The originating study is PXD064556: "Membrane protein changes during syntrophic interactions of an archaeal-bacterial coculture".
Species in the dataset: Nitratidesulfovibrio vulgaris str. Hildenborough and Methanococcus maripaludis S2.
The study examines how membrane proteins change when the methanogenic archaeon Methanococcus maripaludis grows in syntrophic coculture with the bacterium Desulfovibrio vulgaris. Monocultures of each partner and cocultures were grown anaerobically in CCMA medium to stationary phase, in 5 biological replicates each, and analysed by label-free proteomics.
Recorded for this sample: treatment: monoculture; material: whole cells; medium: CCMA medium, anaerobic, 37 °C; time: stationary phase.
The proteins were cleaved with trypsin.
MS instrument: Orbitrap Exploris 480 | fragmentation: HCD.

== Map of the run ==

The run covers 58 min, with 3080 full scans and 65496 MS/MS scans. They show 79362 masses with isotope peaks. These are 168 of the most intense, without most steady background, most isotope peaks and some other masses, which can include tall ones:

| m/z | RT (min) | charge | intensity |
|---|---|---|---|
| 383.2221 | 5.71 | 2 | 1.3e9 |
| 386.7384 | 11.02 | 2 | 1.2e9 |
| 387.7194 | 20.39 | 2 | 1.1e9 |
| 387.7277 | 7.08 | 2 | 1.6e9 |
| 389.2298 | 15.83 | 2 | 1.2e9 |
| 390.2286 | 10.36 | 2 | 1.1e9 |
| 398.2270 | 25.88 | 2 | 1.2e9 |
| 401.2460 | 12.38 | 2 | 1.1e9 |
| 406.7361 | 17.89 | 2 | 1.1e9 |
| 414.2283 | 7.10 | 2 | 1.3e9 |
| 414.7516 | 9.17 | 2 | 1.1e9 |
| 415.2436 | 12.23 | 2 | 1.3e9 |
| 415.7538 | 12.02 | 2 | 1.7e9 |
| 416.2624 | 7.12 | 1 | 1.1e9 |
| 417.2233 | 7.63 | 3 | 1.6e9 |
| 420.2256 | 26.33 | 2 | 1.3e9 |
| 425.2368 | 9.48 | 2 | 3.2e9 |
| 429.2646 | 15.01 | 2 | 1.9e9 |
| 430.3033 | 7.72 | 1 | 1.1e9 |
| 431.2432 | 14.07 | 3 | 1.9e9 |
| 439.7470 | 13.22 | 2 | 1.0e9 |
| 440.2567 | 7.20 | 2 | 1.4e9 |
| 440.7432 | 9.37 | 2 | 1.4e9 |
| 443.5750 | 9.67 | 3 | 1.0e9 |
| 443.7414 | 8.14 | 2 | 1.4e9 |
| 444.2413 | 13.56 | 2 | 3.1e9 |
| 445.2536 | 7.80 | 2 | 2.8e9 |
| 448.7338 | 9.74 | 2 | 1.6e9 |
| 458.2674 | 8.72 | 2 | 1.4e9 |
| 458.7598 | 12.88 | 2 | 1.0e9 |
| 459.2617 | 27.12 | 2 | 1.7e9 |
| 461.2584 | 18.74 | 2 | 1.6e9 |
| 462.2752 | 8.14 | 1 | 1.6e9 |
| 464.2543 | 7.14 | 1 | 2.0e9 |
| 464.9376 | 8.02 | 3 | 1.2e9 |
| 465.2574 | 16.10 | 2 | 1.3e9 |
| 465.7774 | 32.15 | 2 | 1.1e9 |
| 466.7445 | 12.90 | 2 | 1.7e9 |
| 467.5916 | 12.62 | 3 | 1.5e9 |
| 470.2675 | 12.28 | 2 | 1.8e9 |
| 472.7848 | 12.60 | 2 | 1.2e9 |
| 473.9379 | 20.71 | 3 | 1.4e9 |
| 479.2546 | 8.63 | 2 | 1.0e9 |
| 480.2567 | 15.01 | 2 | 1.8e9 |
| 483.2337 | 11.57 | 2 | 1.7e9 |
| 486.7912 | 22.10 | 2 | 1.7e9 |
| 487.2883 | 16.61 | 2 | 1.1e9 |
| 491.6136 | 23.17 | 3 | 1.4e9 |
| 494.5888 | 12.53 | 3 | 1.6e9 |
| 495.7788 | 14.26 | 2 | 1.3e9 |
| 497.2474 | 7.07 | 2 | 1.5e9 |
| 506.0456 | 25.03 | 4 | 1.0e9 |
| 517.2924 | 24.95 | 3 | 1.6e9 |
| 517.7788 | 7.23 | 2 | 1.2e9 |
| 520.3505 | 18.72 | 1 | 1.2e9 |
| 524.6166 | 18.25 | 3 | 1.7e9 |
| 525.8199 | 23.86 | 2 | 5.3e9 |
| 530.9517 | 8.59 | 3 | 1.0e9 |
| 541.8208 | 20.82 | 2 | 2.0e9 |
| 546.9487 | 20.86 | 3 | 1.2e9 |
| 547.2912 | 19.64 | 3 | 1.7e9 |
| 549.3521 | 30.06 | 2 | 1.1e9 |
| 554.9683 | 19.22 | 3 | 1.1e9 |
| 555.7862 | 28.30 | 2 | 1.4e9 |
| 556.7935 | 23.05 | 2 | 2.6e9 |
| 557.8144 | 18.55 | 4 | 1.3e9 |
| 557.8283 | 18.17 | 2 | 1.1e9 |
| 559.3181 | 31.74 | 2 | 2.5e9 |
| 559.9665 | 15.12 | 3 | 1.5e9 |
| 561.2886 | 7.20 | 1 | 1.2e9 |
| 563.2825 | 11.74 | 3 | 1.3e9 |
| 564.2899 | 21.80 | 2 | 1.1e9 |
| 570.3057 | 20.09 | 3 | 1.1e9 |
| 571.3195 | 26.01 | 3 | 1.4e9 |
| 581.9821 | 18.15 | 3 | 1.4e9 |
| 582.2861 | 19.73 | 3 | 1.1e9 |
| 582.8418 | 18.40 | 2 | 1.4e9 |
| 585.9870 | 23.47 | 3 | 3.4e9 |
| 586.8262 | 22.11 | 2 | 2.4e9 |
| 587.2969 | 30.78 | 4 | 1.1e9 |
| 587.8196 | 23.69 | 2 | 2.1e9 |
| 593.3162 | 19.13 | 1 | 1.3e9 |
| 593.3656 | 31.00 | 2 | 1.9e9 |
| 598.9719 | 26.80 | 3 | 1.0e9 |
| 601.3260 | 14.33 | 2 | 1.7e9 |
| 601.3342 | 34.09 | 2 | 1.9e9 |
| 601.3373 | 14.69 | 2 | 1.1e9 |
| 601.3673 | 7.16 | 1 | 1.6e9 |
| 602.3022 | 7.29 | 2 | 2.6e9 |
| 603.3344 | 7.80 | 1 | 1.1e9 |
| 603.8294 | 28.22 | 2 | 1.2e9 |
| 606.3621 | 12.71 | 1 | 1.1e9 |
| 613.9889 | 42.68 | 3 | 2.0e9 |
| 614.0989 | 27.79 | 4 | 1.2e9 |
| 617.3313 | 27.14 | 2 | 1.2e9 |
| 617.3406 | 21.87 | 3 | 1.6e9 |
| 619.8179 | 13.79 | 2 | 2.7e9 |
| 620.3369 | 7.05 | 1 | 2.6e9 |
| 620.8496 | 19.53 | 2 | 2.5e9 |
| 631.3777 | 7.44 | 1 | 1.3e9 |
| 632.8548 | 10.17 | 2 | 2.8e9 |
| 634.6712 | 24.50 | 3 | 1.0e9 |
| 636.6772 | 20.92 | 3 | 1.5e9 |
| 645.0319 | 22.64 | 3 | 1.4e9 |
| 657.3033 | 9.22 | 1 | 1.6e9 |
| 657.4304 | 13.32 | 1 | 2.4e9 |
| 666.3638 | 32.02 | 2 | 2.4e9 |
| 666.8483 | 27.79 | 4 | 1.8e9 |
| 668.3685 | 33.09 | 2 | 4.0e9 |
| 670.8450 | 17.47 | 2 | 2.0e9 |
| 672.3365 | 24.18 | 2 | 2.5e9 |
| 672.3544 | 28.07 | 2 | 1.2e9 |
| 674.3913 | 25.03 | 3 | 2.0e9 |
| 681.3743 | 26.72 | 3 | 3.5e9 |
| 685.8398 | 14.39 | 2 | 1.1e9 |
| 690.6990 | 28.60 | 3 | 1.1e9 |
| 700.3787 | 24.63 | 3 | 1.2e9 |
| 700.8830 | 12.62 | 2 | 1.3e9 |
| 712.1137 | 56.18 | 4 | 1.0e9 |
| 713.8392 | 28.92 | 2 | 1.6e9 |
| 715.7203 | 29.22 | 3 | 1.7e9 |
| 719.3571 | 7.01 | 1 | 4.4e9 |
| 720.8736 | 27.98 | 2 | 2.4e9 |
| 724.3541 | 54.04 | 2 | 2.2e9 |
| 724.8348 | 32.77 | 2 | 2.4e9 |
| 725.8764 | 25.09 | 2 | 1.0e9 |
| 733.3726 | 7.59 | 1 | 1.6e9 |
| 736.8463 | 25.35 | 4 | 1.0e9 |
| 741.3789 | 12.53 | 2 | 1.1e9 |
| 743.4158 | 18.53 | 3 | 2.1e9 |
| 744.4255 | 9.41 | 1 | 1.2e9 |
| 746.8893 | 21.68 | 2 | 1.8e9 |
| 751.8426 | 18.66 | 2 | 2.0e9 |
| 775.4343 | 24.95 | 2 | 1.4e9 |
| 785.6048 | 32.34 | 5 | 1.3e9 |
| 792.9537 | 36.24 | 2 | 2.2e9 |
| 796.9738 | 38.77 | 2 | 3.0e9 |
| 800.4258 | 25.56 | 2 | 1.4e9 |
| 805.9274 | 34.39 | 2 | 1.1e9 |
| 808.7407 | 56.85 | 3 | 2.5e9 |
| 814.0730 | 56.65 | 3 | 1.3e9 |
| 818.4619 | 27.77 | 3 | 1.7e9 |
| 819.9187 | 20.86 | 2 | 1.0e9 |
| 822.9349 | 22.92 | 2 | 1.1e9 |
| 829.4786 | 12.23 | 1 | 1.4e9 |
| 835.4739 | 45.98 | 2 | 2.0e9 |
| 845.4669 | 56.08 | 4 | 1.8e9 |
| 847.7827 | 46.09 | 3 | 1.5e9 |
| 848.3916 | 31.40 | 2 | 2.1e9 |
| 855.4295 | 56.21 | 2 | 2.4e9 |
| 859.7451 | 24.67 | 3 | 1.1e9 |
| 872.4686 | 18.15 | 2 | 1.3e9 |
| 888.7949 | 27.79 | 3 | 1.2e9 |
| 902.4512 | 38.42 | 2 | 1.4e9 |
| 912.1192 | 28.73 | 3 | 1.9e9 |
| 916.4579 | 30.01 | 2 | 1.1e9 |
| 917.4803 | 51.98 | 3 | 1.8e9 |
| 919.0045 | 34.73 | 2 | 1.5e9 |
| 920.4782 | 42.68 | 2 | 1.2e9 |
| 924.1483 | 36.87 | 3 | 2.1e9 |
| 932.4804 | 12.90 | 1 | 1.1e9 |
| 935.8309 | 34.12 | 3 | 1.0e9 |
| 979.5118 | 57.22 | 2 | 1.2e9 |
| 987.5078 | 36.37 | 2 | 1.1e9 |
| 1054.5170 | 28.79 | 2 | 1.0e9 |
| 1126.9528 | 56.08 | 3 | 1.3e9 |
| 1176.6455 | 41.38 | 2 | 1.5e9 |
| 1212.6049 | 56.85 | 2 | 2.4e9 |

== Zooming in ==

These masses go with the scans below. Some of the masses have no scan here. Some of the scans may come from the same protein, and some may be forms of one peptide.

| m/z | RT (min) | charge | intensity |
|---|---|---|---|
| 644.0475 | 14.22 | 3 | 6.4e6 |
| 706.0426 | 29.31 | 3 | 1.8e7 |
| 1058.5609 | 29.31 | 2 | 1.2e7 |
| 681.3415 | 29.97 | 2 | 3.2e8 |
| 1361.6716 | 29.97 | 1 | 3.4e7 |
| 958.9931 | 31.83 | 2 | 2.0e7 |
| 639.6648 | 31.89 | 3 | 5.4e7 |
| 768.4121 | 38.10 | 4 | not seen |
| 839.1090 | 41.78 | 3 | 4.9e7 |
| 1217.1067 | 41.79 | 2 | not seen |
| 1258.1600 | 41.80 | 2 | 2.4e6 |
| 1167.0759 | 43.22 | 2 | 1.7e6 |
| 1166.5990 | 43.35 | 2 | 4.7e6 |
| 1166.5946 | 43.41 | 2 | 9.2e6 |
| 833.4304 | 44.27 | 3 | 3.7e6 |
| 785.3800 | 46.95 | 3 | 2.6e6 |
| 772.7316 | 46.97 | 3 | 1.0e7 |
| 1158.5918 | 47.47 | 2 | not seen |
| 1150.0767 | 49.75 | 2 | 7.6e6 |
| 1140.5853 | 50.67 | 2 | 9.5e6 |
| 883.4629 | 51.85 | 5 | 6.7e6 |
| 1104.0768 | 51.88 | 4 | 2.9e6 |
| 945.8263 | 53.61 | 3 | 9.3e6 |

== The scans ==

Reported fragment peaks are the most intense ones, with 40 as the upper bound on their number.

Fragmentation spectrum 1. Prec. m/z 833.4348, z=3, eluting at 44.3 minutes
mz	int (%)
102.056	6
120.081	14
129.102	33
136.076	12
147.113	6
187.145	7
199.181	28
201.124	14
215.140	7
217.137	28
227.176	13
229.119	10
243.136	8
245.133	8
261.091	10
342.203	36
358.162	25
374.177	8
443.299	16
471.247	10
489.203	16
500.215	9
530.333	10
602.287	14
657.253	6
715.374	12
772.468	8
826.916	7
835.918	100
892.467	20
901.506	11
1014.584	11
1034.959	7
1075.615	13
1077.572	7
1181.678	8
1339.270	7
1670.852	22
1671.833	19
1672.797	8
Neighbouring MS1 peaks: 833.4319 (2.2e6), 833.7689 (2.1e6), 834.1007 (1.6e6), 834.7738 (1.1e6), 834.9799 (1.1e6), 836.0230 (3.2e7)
First choice: ILDIEMIPEN[Ammonia-loss]GFELEELSPKAK
Probability: 0.35
Other contenders: something unlisted, probability 0.65
Annotated peaks: [(835.918, "y15^2"), (342.203, "b3"), (129.102, "y1-18"), (199.181, "a2"), (217.137, "internal-MI-28"), (358.162, "internal-DIE"), (1670.852, "y15"), (892.467, "y16^2"), (443.299, "y4"), (489.203, "internal-DIEM"), (120.081, "immonium F"), (201.124, "y2-17"), (227.176, "b2"), (715.374, "b6"), (1014.584, "y9"), (901.506, "y8"), (530.333, "y5"), (471.247, "internal-LDIE"), (261.091, "internal-EM"), (229.119, "internal-LD"), (772.468, "y7"), (245.133, "internal-MI"), (374.177, "internal-IEM"), (243.136, "internal-IE"), (215.140, "internal-IE-28"), (826.916, "y15-18^2"), (102.056, "immonium E"), (657.253, "internal-PEN[Ammonia-loss]GFE"), (147.113, "y1")]

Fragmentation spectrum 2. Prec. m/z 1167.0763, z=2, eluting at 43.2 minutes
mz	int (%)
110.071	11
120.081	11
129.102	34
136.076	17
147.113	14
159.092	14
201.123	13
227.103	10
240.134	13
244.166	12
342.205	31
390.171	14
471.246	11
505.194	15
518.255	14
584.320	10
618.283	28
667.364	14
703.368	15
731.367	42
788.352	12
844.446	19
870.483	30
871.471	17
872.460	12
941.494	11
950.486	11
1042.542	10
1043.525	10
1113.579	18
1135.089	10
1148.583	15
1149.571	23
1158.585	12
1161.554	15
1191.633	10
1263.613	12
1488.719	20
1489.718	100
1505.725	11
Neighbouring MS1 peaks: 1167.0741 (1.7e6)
First choice: ILDIEM[Oxidation]IPEN[Deamidated]GFELEELSPK
Probability: 0.80
Other contenders: something unlisted, probability 0.20
Annotated peaks: [(1489.718, "y13"), (731.367, "b6"), (129.102, "y1-18"), (342.205, "b3"), (844.446, "b7"), (505.194, "internal-DIEM[Oxidation]"), (703.368, "a6"), (1148.583, "y10"), (390.171, "internal-IEM[Oxidation]"), (667.364, "b6-64"), (147.113, "y1"), (201.123, "internal-LS"), (244.166, "y2"), (1158.585, "prec-17^2"), (1263.613, "y11"), (471.246, "internal-LDIE"), (120.081, "immonium F"), (941.494, "b8"), (584.320, "b5"), (227.103, "internal-PE")]

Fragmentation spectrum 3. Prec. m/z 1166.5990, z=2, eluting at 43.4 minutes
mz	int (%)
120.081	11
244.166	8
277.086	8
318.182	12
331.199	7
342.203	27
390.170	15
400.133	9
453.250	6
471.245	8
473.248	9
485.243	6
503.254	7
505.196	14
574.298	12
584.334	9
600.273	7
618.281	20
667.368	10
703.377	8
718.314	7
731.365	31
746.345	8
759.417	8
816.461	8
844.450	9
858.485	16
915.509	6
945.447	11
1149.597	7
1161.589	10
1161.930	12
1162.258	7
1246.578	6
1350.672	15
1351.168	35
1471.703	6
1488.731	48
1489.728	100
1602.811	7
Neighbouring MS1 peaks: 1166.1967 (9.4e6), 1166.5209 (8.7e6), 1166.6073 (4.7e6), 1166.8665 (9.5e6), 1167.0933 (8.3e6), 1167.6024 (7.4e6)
First choice: ILDIEM[Oxidation]IPENGFELEELSPK
Probability: 0.90
Annotated peaks: [(1488.731, "y13"), (731.365, "b6"), (342.203, "b3"), (390.170, "internal-IEM[Oxidation]"), (505.196, "internal-DIEM[Oxidation]"), (120.081, "immonium F"), (667.368, "b6-64"), (584.334, "b5"), (844.450, "b7"), (471.245, "internal-LDIE"), (244.166, "y2"), (703.377, "a6"), (816.461, "a7"), (503.254, "internal-IEM[Oxidation]I"), (331.199, "y3"), (1471.703, "y13-17")]

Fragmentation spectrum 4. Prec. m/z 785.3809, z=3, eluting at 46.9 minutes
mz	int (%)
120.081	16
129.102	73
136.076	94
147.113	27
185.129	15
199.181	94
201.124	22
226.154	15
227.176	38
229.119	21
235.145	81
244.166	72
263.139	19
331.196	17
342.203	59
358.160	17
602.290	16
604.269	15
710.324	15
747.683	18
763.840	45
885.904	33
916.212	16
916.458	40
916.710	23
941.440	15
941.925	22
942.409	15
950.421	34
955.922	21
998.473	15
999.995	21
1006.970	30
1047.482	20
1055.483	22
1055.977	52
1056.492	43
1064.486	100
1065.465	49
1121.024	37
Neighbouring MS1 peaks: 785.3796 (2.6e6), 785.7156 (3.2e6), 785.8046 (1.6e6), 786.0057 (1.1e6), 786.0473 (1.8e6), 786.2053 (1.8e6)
First choice: ILDIEMIPENGFELEELSPK and a calcium ion in place of two protons (+37.947 Da), position not fixed by the fragments
Probability: 0.40
Other contenders: something unlisted, probability 0.60
Annotated peaks: [(1064.486, "y18^2"), (199.181, "a2"), (129.102, "y1-18"), (244.166, "y2"), (342.203, "b3"), (1055.977, "y18-17^2"), (763.840, "y13^2"), (227.176, "b2"), (1121.024, "y19^2"), (950.421, "y16^2"), (885.904, "y15^2"), (1006.970, "y17^2"), (147.113, "y1"), (1055.483, "y18-18^2"), (201.124, "internal-LS"), (229.119, "internal-LD"), (747.683, "y19^3"), (331.196, "y3"), (358.160, "internal-DIE"), (120.081, "immonium F"), (226.154, "y2-18")]

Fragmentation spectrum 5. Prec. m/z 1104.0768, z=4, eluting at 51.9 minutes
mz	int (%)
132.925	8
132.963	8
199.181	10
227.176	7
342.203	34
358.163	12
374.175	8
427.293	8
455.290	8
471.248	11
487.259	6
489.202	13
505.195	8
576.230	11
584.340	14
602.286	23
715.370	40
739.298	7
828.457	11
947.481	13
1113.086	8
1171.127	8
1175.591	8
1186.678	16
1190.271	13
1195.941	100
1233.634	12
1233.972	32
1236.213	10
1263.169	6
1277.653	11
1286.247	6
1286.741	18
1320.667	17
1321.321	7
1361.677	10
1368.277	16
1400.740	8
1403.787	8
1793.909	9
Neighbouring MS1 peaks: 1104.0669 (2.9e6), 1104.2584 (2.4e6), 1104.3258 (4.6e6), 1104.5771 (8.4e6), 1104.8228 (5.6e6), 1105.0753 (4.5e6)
First choice: ILDIEMIPENGFELEELSPKAKEVAQKWLDNISEVTER
Probability: 0.90
Annotated peaks: [(1195.941, "y31^3"), (715.370, "b6"), (342.203, "b3"), (1233.972, "y32^3 isotope"), (489.202, "internal-DIEM"), (947.481, "y8"), (358.163, "internal-DIE"), (1233.634, "y32^3"), (828.457, "b7"), (471.248, "internal-LDIE"), (199.181, "a2"), (1361.677, "y11"), (374.175, "internal-IEM"), (455.290, "b4"), (427.293, "a4"), (1171.127, "y20^2"), (1175.591, "y10"), (227.176, "b2"), (487.259, "internal-IEMI")]

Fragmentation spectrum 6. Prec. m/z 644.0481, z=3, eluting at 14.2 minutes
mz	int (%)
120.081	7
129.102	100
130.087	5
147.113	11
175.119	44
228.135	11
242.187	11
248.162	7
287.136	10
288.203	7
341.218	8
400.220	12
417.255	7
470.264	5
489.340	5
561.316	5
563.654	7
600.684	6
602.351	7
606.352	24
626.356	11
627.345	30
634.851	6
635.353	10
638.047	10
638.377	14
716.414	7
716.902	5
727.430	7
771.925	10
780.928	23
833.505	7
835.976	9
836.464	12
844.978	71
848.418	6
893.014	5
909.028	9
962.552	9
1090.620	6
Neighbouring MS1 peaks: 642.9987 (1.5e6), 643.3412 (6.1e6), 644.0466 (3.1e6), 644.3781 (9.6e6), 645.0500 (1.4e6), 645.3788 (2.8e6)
First choice: no peptide assigned

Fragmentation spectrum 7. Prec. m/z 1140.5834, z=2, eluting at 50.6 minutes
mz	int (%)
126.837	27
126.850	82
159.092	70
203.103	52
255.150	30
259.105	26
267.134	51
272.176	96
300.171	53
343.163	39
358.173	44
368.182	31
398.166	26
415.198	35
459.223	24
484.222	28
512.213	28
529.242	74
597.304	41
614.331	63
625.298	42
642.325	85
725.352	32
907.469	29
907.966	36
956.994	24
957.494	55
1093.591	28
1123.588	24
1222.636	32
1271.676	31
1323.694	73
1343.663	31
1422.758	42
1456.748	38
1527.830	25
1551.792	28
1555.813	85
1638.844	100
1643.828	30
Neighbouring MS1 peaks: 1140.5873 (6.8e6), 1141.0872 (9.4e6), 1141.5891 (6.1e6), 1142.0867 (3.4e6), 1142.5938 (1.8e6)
First choice: WLDNISEVTERIVSGNVTTF
Probability: 0.99
Annotated peaks: [(1638.844, "y15"), (272.176, "a2"), (1555.813, "b13"), (642.325, "b5"), (529.242, "b4"), (1323.694, "y12"), (159.092, "immonium W"), (614.331, "a5"), (300.171, "b2"), (203.103, "internal-TT"), (267.134, "y2"), (358.173, "internal-VSGN"), (1422.758, "y13"), (625.298, "b5-17"), (343.163, "internal-LDN"), (1456.748, "b12"), (415.198, "b3"), (1222.636, "y11"), (725.352, "y7"), (1343.663, "b11"), (368.182, "y3"), (512.213, "b4-17"), (1551.792, "y14"), (259.105, "internal-SGN"), (956.994, "b17^2")]

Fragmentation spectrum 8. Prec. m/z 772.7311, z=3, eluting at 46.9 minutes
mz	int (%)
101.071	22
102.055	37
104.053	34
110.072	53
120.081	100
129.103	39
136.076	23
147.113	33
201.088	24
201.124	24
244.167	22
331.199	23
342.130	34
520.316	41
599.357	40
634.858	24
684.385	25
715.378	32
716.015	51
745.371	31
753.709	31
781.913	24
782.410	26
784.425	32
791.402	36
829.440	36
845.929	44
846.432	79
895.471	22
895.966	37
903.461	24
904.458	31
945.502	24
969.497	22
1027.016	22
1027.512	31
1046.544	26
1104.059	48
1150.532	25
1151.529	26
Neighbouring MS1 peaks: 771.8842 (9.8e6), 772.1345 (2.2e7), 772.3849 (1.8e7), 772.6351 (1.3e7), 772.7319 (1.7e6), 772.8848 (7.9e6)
First choice: ILDIEMIPENGFELEELSPK
Probability: 0.60
Other contenders: something unlisted, probability 0.40
Annotated peaks: [(120.081, "immonium F"), (129.103, "y1-18"), (102.055, "immonium E"), (104.053, "immonium M"), (147.113, "y1"), (715.378, "b6"), (331.199, "y3"), (244.167, "y2")]

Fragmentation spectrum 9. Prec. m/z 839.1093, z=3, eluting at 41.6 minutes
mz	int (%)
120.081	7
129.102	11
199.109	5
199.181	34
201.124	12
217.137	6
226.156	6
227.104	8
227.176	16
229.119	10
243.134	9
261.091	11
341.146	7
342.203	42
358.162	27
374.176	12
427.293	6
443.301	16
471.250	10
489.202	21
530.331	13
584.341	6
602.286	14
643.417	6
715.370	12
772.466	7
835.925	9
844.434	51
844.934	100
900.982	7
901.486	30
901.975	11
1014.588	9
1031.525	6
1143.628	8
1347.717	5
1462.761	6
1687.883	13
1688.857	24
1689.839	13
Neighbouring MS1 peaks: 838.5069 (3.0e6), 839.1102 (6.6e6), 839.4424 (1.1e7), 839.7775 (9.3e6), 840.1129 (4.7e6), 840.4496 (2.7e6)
Compared with scan 5, the neutral mass is about 1897.97 Da lighter. Recurring here: that scan's b2, b3 and b6.
First choice: ILDIEMIPENGFELEELSPKAK
Probability: 0.99
Annotated peaks: [(844.934, "y15^2 isotope"), (844.434, "y15^2"), (342.203, "b3"), (199.181, "a2"), (901.486, "y8"), (358.162, "internal-DIE"), (489.202, "internal-DIEM"), (443.301, "y4"), (227.176, "b2"), (1687.883, "y15"), (530.331, "y5"), (374.176, "internal-IEM"), (201.124, "y2-17"), (715.370, "b6"), (129.102, "y1-18"), (261.091, "internal-EM"), (471.250, "internal-LDIE"), (229.119, "internal-LD"), (835.925, "y15-17^2"), (1014.588, "y9"), (243.134, "internal-IE"), (1143.628, "y10"), (227.104, "internal-PE"), (772.466, "y7"), (900.982, "y16^2"), (120.081, "immonium F"), (341.146, "internal-PEN"), (643.417, "y6"), (226.156, "internal-PK"), (1347.717, "y12"), (199.109, "internal-PE-28")]

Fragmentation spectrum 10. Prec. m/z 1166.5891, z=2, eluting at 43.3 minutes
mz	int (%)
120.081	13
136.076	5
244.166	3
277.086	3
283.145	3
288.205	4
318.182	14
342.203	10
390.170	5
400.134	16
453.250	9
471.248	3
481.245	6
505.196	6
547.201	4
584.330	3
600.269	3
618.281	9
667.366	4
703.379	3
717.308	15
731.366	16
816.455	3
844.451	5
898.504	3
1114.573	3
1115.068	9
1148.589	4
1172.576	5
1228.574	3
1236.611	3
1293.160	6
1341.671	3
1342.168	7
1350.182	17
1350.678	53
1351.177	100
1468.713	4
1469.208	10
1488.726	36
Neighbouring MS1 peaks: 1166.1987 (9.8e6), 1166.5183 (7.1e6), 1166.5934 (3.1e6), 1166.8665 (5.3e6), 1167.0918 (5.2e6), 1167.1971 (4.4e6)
Same precursor as scan 3 and at about the same time. The peaks in common include that scan's b3, b5, b6, b7, y2 and y13.
First choice: ILDIEM[Oxidation]IPENGFELEELSPK
Probability: 0.90
Annotated peaks: [(1488.726, "y13"), (731.366, "b6"), (120.081, "immonium F"), (342.203, "b3"), (505.196, "internal-DIEM[Oxidation]"), (390.170, "internal-IEM[Oxidation]"), (844.451, "b7"), (667.366, "b6-64"), (1148.589, "y10"), (584.330, "b5"), (816.455, "a7"), (471.248, "internal-LDIE"), (244.166, "y2")]

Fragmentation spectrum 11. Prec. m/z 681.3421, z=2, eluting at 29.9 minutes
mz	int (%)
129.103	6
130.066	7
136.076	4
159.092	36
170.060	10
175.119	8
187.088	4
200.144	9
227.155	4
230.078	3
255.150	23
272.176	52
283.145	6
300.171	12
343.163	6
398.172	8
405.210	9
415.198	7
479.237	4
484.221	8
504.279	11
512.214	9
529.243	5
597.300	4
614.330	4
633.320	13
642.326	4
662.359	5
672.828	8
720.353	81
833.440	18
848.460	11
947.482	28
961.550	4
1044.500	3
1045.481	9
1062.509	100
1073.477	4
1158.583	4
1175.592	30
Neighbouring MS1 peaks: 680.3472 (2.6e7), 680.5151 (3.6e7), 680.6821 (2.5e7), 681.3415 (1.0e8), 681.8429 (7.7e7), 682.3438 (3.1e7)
Compared with scan 7, the neutral mass is about 918.48 Da lighter. Shared peaks include that scan's b2, b3, b4 and b5. Moved by the same mass: scan 7's y12 to 405.210 (y3 here), y13 to 504.279 (y4 here), y14 to 633.320 (y5 here), y15 to 720.353 (y6 here).
First choice: WLDNISEVTER
Probability: 0.99
Annotated peaks: [(1062.509, "y9"), (720.353, "y6"), (272.176, "a2"), (159.092, "immonium W"), (1175.592, "y10"), (947.482, "y8"), (833.440, "y7"), (633.320, "y5"), (300.171, "b2"), (504.279, "y4"), (405.210, "y3"), (512.214, "b4-17"), (1045.481, "y9-17"), (672.828, "prec-17^2"), (175.119, "y1"), (415.198, "b3"), (343.163, "internal-LDN"), (529.243, "b4"), (614.330, "a5"), (642.326, "b5"), (230.078, "internal-DN"), (1044.500, "y9-18")]

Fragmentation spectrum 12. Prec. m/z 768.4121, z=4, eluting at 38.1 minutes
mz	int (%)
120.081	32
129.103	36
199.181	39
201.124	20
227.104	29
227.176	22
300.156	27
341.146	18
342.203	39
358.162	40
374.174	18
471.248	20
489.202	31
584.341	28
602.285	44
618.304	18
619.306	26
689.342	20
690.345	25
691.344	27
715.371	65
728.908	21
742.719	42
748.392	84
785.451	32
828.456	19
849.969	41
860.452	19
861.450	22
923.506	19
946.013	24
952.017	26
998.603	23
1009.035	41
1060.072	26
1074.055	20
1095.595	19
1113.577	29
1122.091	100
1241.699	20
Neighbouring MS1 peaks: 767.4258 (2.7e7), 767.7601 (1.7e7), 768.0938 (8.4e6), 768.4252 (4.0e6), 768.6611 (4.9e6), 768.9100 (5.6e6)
Relative to scan 9, this peptide measures about 555.31 Da heavier. Recurring here: scan 9's b2, b3 and b6. Shifted by that mass, divided by the ion's charge: that scan's y4 to 998.603 (y9 here), y15^2 to 1122.091 (y20^2 here).
First choice: ILDIEMIPENGFELEELSPKAKEVAQK
Probability: 0.85
Other contenders: something unlisted, probability 0.15
Annotated peaks: [(1122.091, "y20^2"), (748.392, "y20^3"), (715.371, "b6"), (1009.035, "y18^2"), (849.969, "y15^2"), (358.162, "internal-DIE"), (199.181, "a2"), (342.203, "b3"), (129.103, "y1-18"), (785.451, "y14^2"), (120.081, "immonium F"), (489.202, "internal-DIEM"), (227.104, "internal-PE"), (1113.577, "y20-17^2"), (300.156, "internal-EVA"), (952.017, "y17^2"), (998.603, "y9"), (227.176, "b2"), (728.908, "y13^2"), (201.124, "internal-LS"), (471.248, "internal-LDIE"), (828.456, "b7"), (923.506, "y16^2"), (374.174, "internal-IEM"), (341.146, "internal-PEN")]

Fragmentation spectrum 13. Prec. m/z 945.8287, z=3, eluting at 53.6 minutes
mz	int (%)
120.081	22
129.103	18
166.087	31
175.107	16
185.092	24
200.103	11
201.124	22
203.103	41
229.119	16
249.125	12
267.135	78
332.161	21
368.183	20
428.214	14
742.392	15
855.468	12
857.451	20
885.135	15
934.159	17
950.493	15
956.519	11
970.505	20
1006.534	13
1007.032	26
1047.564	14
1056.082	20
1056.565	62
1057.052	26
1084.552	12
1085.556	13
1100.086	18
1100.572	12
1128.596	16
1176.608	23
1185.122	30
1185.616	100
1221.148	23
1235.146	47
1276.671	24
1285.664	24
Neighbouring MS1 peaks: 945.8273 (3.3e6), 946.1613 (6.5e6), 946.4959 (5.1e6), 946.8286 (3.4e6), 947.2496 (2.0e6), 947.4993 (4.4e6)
Relative to scan 7, the neutral mass is about 555.31 Da heavier. Shared peaks include scan 7's y2 and y3. Moved by the same mass: that scan's b2 to 855.468 (b7 here), b3 to 970.505 (b8 here), b4 to 1084.552 (b9 here).
First choice: EVAQKWLDNISEVTERIVSGNVTTF
Probability: 0.90
Annotated peaks: [(267.135, "y2"), (166.087, "y1"), (1185.122, "b21^2"), (1007.032, "b17^2 isotope"), (1276.671, "b23-17^2"), (1176.608, "b21-17^2"), (201.124, "a2"), (120.081, "immonium F"), (368.183, "y3"), (970.505, "b8"), (229.119, "b2"), (742.392, "b6"), (1047.564, "b18-17^2"), (428.214, "b4"), (1085.556, "b9 isotope"), (1006.534, "b17^2"), (1084.552, "b9"), (855.468, "b7"), (249.125, "y2-18")]

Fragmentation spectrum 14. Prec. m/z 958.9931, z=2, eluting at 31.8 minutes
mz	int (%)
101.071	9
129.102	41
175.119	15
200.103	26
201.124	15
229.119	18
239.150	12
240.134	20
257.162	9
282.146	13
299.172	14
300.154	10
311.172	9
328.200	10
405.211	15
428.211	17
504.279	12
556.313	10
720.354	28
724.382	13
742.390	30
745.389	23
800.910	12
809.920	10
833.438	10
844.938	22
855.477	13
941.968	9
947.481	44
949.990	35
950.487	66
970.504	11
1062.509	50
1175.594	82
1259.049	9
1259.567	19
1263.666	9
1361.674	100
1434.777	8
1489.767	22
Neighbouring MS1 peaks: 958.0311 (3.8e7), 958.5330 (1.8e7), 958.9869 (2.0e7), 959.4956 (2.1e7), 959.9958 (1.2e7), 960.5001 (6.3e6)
Against scan 11, the neutral mass is about 555.30 Da heavier. The peaks in common include that scan's y1, y3, y4, y6, y7, y8, y9 and y10. Moved by the same mass: that scan's b2 to 855.477 (b7 here), b3 to 970.504 (b8 here).
First choice: EVAQKWLDNISEVTER
Probability: 0.99
Annotated peaks: [(1361.674, "y11"), (1175.594, "y10"), (950.487, "prec-17^2"), (1062.509, "y9"), (947.481, "y8"), (949.990, "prec-18^2"), (742.390, "b6"), (720.354, "y6"), (200.103, "internal-AQ"), (745.389, "y12^2"), (844.938, "y14^2"), (1489.767, "y12"), (229.119, "b2"), (428.211, "b4"), (201.124, "a2"), (405.211, "y3"), (175.119, "y1"), (299.172, "internal-VAQ"), (282.146, "b3-18"), (724.382, "b6-18"), (855.477, "b7"), (504.279, "y4"), (800.910, "y13-17^2"), (970.504, "b8"), (833.438, "y7"), (300.154, "b3"), (328.200, "internal-AQK"), (556.313, "b5"), (101.071, "immonium Q"), (257.162, "internal-QK")]

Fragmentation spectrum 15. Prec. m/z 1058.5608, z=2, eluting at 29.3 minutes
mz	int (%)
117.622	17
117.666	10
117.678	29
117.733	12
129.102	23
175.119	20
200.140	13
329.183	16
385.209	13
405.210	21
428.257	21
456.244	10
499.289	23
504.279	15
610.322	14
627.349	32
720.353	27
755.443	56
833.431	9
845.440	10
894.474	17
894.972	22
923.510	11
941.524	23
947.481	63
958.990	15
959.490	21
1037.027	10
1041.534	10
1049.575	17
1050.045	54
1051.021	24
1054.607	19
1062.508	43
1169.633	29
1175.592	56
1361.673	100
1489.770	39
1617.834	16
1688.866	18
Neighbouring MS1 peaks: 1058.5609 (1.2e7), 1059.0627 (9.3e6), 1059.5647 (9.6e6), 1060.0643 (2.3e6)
Relative to scan 14, the neutral mass is about 199.14 Da heavier. The peaks in common include that scan's y4, y6, y7, y8, y9, y10, y11 and y12. Shifted by that mass: that scan's b3 to 499.289 (b5 here), b4 to 627.349 (b6 here), b5 to 755.443 (b7 here), b6 to 941.524 (b8 here), b7 to 1054.607 (b9 here).
First choice: AKEVAQKWLDNISEVTER
Probability: 0.99
Annotated peaks: [(1361.673, "y11"), (947.481, "y8"), (1175.592, "y10"), (755.443, "b7"), (1050.045, "prec-17^2"), (1062.508, "y9"), (1489.770, "y12"), (627.349, "b6"), (1169.633, "b10"), (720.353, "y6"), (941.524, "b8"), (499.289, "b5"), (894.972, "y15^2 isotope"), (959.490, "y16^2 isotope"), (405.210, "y3"), (175.119, "y1"), (1054.607, "b9"), (1688.866, "y14"), (894.474, "y15^2"), (329.183, "b3"), (1617.834, "y13"), (504.279, "y4"), (958.990, "y16^2"), (610.322, "b6-17"), (200.140, "b2"), (923.510, "b8-18"), (456.244, "internal-LDNI"), (833.431, "y7")]

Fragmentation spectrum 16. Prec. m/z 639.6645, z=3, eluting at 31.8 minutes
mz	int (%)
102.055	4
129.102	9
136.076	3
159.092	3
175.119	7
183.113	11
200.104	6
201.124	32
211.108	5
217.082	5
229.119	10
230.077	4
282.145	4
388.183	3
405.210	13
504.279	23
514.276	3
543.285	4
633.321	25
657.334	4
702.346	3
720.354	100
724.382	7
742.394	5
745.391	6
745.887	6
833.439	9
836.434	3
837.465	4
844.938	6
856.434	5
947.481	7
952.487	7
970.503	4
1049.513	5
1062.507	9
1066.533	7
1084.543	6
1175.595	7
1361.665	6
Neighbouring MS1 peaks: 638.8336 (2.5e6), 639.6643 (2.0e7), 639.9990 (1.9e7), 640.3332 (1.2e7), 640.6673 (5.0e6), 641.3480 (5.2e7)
Same neutral mass as scan 14, at another charge and at about the same time. The peaks in common include that scan's y6, y7, y8, y9, y10, y11, y12^2 and y14^2.
First choice: EVAQKWLDNISEVTER
Probability: 0.99
Annotated peaks: [(720.354, "y6"), (201.124, "a2"), (633.321, "y5"), (504.279, "y4"), (405.210, "y3"), (229.119, "b2"), (833.439, "y7"), (1062.507, "y9"), (952.487, "b8-18"), (1066.533, "b9-18"), (1175.595, "y10"), (175.119, "y1"), (724.382, "b6-18"), (947.481, "y8"), (200.104, "internal-AQ"), (844.938, "y14^2"), (1084.543, "b9"), (1361.665, "y11"), (745.887, "y12^2 isotope"), (745.391, "y12^2"), (742.394, "b6"), (217.082, "internal-SE"), (211.108, "b2-18"), (970.503, "b8"), (102.055, "a1"), (282.145, "b3-18"), (837.465, "b7-18"), (230.077, "internal-DN"), (702.346, "y6-18"), (514.276, "internal-AQKW"), (388.183, "y3-17"), (159.092, "immonium W")]

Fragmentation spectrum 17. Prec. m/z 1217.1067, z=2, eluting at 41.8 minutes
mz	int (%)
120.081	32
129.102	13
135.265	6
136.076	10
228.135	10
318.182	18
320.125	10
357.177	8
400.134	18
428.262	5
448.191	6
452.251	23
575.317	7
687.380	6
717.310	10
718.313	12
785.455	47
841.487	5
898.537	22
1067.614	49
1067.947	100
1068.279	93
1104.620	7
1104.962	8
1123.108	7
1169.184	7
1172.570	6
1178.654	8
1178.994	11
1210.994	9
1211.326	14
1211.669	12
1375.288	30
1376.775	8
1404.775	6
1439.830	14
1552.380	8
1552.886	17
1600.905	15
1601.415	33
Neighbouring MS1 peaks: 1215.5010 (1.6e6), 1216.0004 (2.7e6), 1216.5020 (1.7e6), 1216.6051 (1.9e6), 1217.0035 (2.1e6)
First choice: unidentified

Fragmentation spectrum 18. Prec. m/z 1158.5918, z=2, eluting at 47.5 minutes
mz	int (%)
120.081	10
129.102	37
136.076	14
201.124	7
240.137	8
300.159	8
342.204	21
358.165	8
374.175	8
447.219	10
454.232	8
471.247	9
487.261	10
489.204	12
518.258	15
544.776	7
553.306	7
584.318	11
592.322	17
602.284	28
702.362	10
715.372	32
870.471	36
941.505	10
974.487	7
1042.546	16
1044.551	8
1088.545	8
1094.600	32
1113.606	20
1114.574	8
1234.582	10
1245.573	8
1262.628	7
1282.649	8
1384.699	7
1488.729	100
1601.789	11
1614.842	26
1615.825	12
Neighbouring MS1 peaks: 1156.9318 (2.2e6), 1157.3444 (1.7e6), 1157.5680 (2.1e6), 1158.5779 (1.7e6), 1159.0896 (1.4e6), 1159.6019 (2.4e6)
Compared with scan 10, this peptide measures about 15.99 Da lighter. Shared peaks include that scan's b3, b5 and y13. Shifted by that mass: scan 10's b6 to 715.372.
First choice: ILDIEMIPENGFELEELSPK
Probability: 0.90
Annotated peaks: [(1488.729, "y13"), (129.102, "y1-18"), (715.372, "b6"), (342.204, "b3"), (489.204, "internal-DIEM"), (584.318, "b5"), (1601.789, "y14"), (702.362, "y6"), (120.081, "immonium F"), (487.261, "internal-IEMI"), (471.247, "internal-LDIE"), (454.232, "internal-IPEN"), (374.175, "internal-IEM"), (1262.628, "y11")]

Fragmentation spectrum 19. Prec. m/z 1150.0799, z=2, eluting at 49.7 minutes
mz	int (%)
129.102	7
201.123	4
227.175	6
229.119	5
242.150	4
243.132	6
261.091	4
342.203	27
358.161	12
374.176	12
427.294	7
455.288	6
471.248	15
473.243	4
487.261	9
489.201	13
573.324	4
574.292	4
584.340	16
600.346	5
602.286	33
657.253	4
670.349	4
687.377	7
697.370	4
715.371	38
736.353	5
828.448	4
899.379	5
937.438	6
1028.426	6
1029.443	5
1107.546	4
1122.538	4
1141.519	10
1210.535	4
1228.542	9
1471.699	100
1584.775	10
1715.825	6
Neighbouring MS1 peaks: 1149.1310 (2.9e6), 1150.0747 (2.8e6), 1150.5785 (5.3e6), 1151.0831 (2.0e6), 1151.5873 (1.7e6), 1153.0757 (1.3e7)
First choice: ILDIEMIPEN[Ammonia-loss]GFELEELSPK
Probability: 0.35
Other contenders: something unlisted, probability 0.65
Annotated peaks: [(1471.699, "y13"), (715.371, "b6"), (342.203, "b3"), (471.248, "internal-LDIE"), (489.201, "internal-DIEM"), (374.176, "internal-IEM"), (358.161, "internal-DIE"), (1584.775, "y14"), (487.261, "internal-IEMI"), (427.294, "a4"), (129.102, "y1-18"), (687.377, "a6"), (455.288, "b4"), (1715.825, "y15"), (227.175, "b2"), (736.353, "y13^2"), (229.119, "internal-LD"), (573.324, "y5"), (657.253, "internal-PEN[Ammonia-loss]GFE"), (828.448, "b7"), (201.123, "internal-LS"), (261.091, "internal-EM")]

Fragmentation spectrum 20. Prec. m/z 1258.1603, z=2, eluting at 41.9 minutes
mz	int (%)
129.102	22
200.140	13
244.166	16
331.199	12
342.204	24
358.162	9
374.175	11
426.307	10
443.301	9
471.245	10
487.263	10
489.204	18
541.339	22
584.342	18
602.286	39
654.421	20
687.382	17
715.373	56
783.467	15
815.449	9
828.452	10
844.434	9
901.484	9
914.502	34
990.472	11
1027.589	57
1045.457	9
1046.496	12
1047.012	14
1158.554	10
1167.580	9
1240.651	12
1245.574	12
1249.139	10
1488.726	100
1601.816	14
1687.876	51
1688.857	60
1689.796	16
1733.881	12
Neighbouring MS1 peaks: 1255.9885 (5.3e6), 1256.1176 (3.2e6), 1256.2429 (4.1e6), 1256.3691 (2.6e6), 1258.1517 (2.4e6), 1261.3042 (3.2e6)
Same neutral mass as scan 9, in a different charge state and at about the same time. Recurring here: scan 9's b3, b6, y4, y8, y15 and y15^2.
First choice: ILDIEMIPENGFELEELSPKAK
Probability: 0.60
Other contenders: something unlisted, probability 0.40
Annotated peaks: [(715.373, "b6"), (1687.876, "y15"), (342.204, "b3"), (129.102, "y1-18"), (489.204, "internal-DIEM"), (687.382, "a6"), (200.140, "y2-18"), (374.175, "internal-IEM"), (1249.139, "prec-18^2"), (828.452, "b7"), (471.245, "internal-LDIE"), (487.263, "internal-IEMI"), (901.484, "y8"), (844.434, "y15^2"), (358.162, "internal-DIE"), (443.301, "y4")]

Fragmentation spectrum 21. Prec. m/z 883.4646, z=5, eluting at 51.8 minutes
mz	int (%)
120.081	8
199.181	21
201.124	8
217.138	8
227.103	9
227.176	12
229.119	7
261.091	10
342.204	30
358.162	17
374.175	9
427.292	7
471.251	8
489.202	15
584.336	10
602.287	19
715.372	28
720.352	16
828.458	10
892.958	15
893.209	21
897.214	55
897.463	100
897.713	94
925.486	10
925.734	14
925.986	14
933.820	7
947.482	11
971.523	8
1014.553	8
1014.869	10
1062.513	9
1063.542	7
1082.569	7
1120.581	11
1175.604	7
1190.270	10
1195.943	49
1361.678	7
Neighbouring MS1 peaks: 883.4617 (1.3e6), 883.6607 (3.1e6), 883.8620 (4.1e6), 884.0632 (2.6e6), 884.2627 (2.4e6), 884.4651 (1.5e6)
Same neutral mass as scan 5, at another charge and at about the same time. Shared peaks include that scan's b2, b3, b6, b7, y8, y10, y11 and y31^3.
First choice: ILDIEMIPENGFELEELSPKAKEVAQKWLDNISEVTER
Probability: 0.90
Annotated peaks: [(1195.943, "y31^3"), (342.204, "b3"), (715.372, "b6"), (199.181, "a2"), (358.162, "internal-DIE"), (720.352, "y6"), (489.202, "internal-DIEM"), (227.176, "b2"), (947.482, "y8"), (1120.581, "y29^3"), (828.458, "b7"), (584.336, "b5"), (1062.513, "y9"), (374.175, "internal-IEM"), (471.251, "internal-LDIE"), (120.081, "immonium F"), (971.523, "y25^3"), (933.820, "y24^3"), (1175.604, "y10"), (1361.678, "y11"), (1082.569, "y28^3")]

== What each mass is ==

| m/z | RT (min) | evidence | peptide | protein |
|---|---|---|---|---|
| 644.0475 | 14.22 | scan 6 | not assigned | - |
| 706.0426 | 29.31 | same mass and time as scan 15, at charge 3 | AKEVAQKWLDNISEVTER | mat |
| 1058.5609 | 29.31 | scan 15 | AKEVAQKWLDNISEVTER | mat |
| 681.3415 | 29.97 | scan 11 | WLDNISEVTER | mat |
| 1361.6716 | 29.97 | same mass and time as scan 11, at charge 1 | WLDNISEVTER | mat |
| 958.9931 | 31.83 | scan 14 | EVAQKWLDNISEVTER | mat |
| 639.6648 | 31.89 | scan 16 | EVAQKWLDNISEVTER | mat |
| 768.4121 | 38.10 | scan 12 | ILDIEMIPENGFELEELSPKAKEVAQK | mat |
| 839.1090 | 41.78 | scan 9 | ILDIEMIPENGFELEELSPKAK | mat |
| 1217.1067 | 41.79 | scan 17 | not assigned | - |
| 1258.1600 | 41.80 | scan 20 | ILDIEMIPENGFELEELSPKAK (uncertain) | mat, if the peptide is right |
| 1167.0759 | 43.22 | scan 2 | ILDIEM[Oxidation]IPEN[Deamidated]GFELEELSPK (uncertain) | mat, if the peptide is right |
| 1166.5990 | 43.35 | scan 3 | ILDIEM[Oxidation]IPENGFELEELSPK | mat |
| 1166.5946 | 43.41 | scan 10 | ILDIEM[Oxidation]IPENGFELEELSPK | mat |
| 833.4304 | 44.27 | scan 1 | ILDIEMIPEN[Ammonia-loss]GFELEELSPKAK (only a guess) | mat, if the peptide is right |
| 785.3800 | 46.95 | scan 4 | ILDIEMIPENGFELEELSPK, carrying a calcium ion in place of two protons (+37.947 Da) at an undetermined site (only a guess) | mat, if the peptide is right |
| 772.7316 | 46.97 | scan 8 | ILDIEMIPENGFELEELSPK (uncertain) | mat, if the peptide is right |
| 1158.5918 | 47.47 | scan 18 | ILDIEMIPENGFELEELSPK | mat |
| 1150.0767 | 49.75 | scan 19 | ILDIEMIPEN[Ammonia-loss]GFELEELSPK (only a guess) | mat, if the peptide is right |
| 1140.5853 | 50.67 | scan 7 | WLDNISEVTERIVSGNVTTF | mat |
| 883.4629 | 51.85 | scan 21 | ILDIEMIPENGFELEELSPKAKEVAQKWLDNISEVTER | mat |
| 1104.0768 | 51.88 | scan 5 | ILDIEMIPENGFELEELSPKAKEVAQKWLDNISEVTER | mat |
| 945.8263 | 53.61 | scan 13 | EVAQKWLDNISEVTERIVSGNVTTF | mat |

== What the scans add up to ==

- Scans 3, 5, 7, 9, 10, 11, 12, 13, 14, 15, 16, 18 and 21: 9 peptides of S-adenosylmethionine synthase (mat, P0CW63). These scans cover residues 359-405 of its 405 residues. Scans 1, 2, 4, 8, 19 and 20 may belong here too.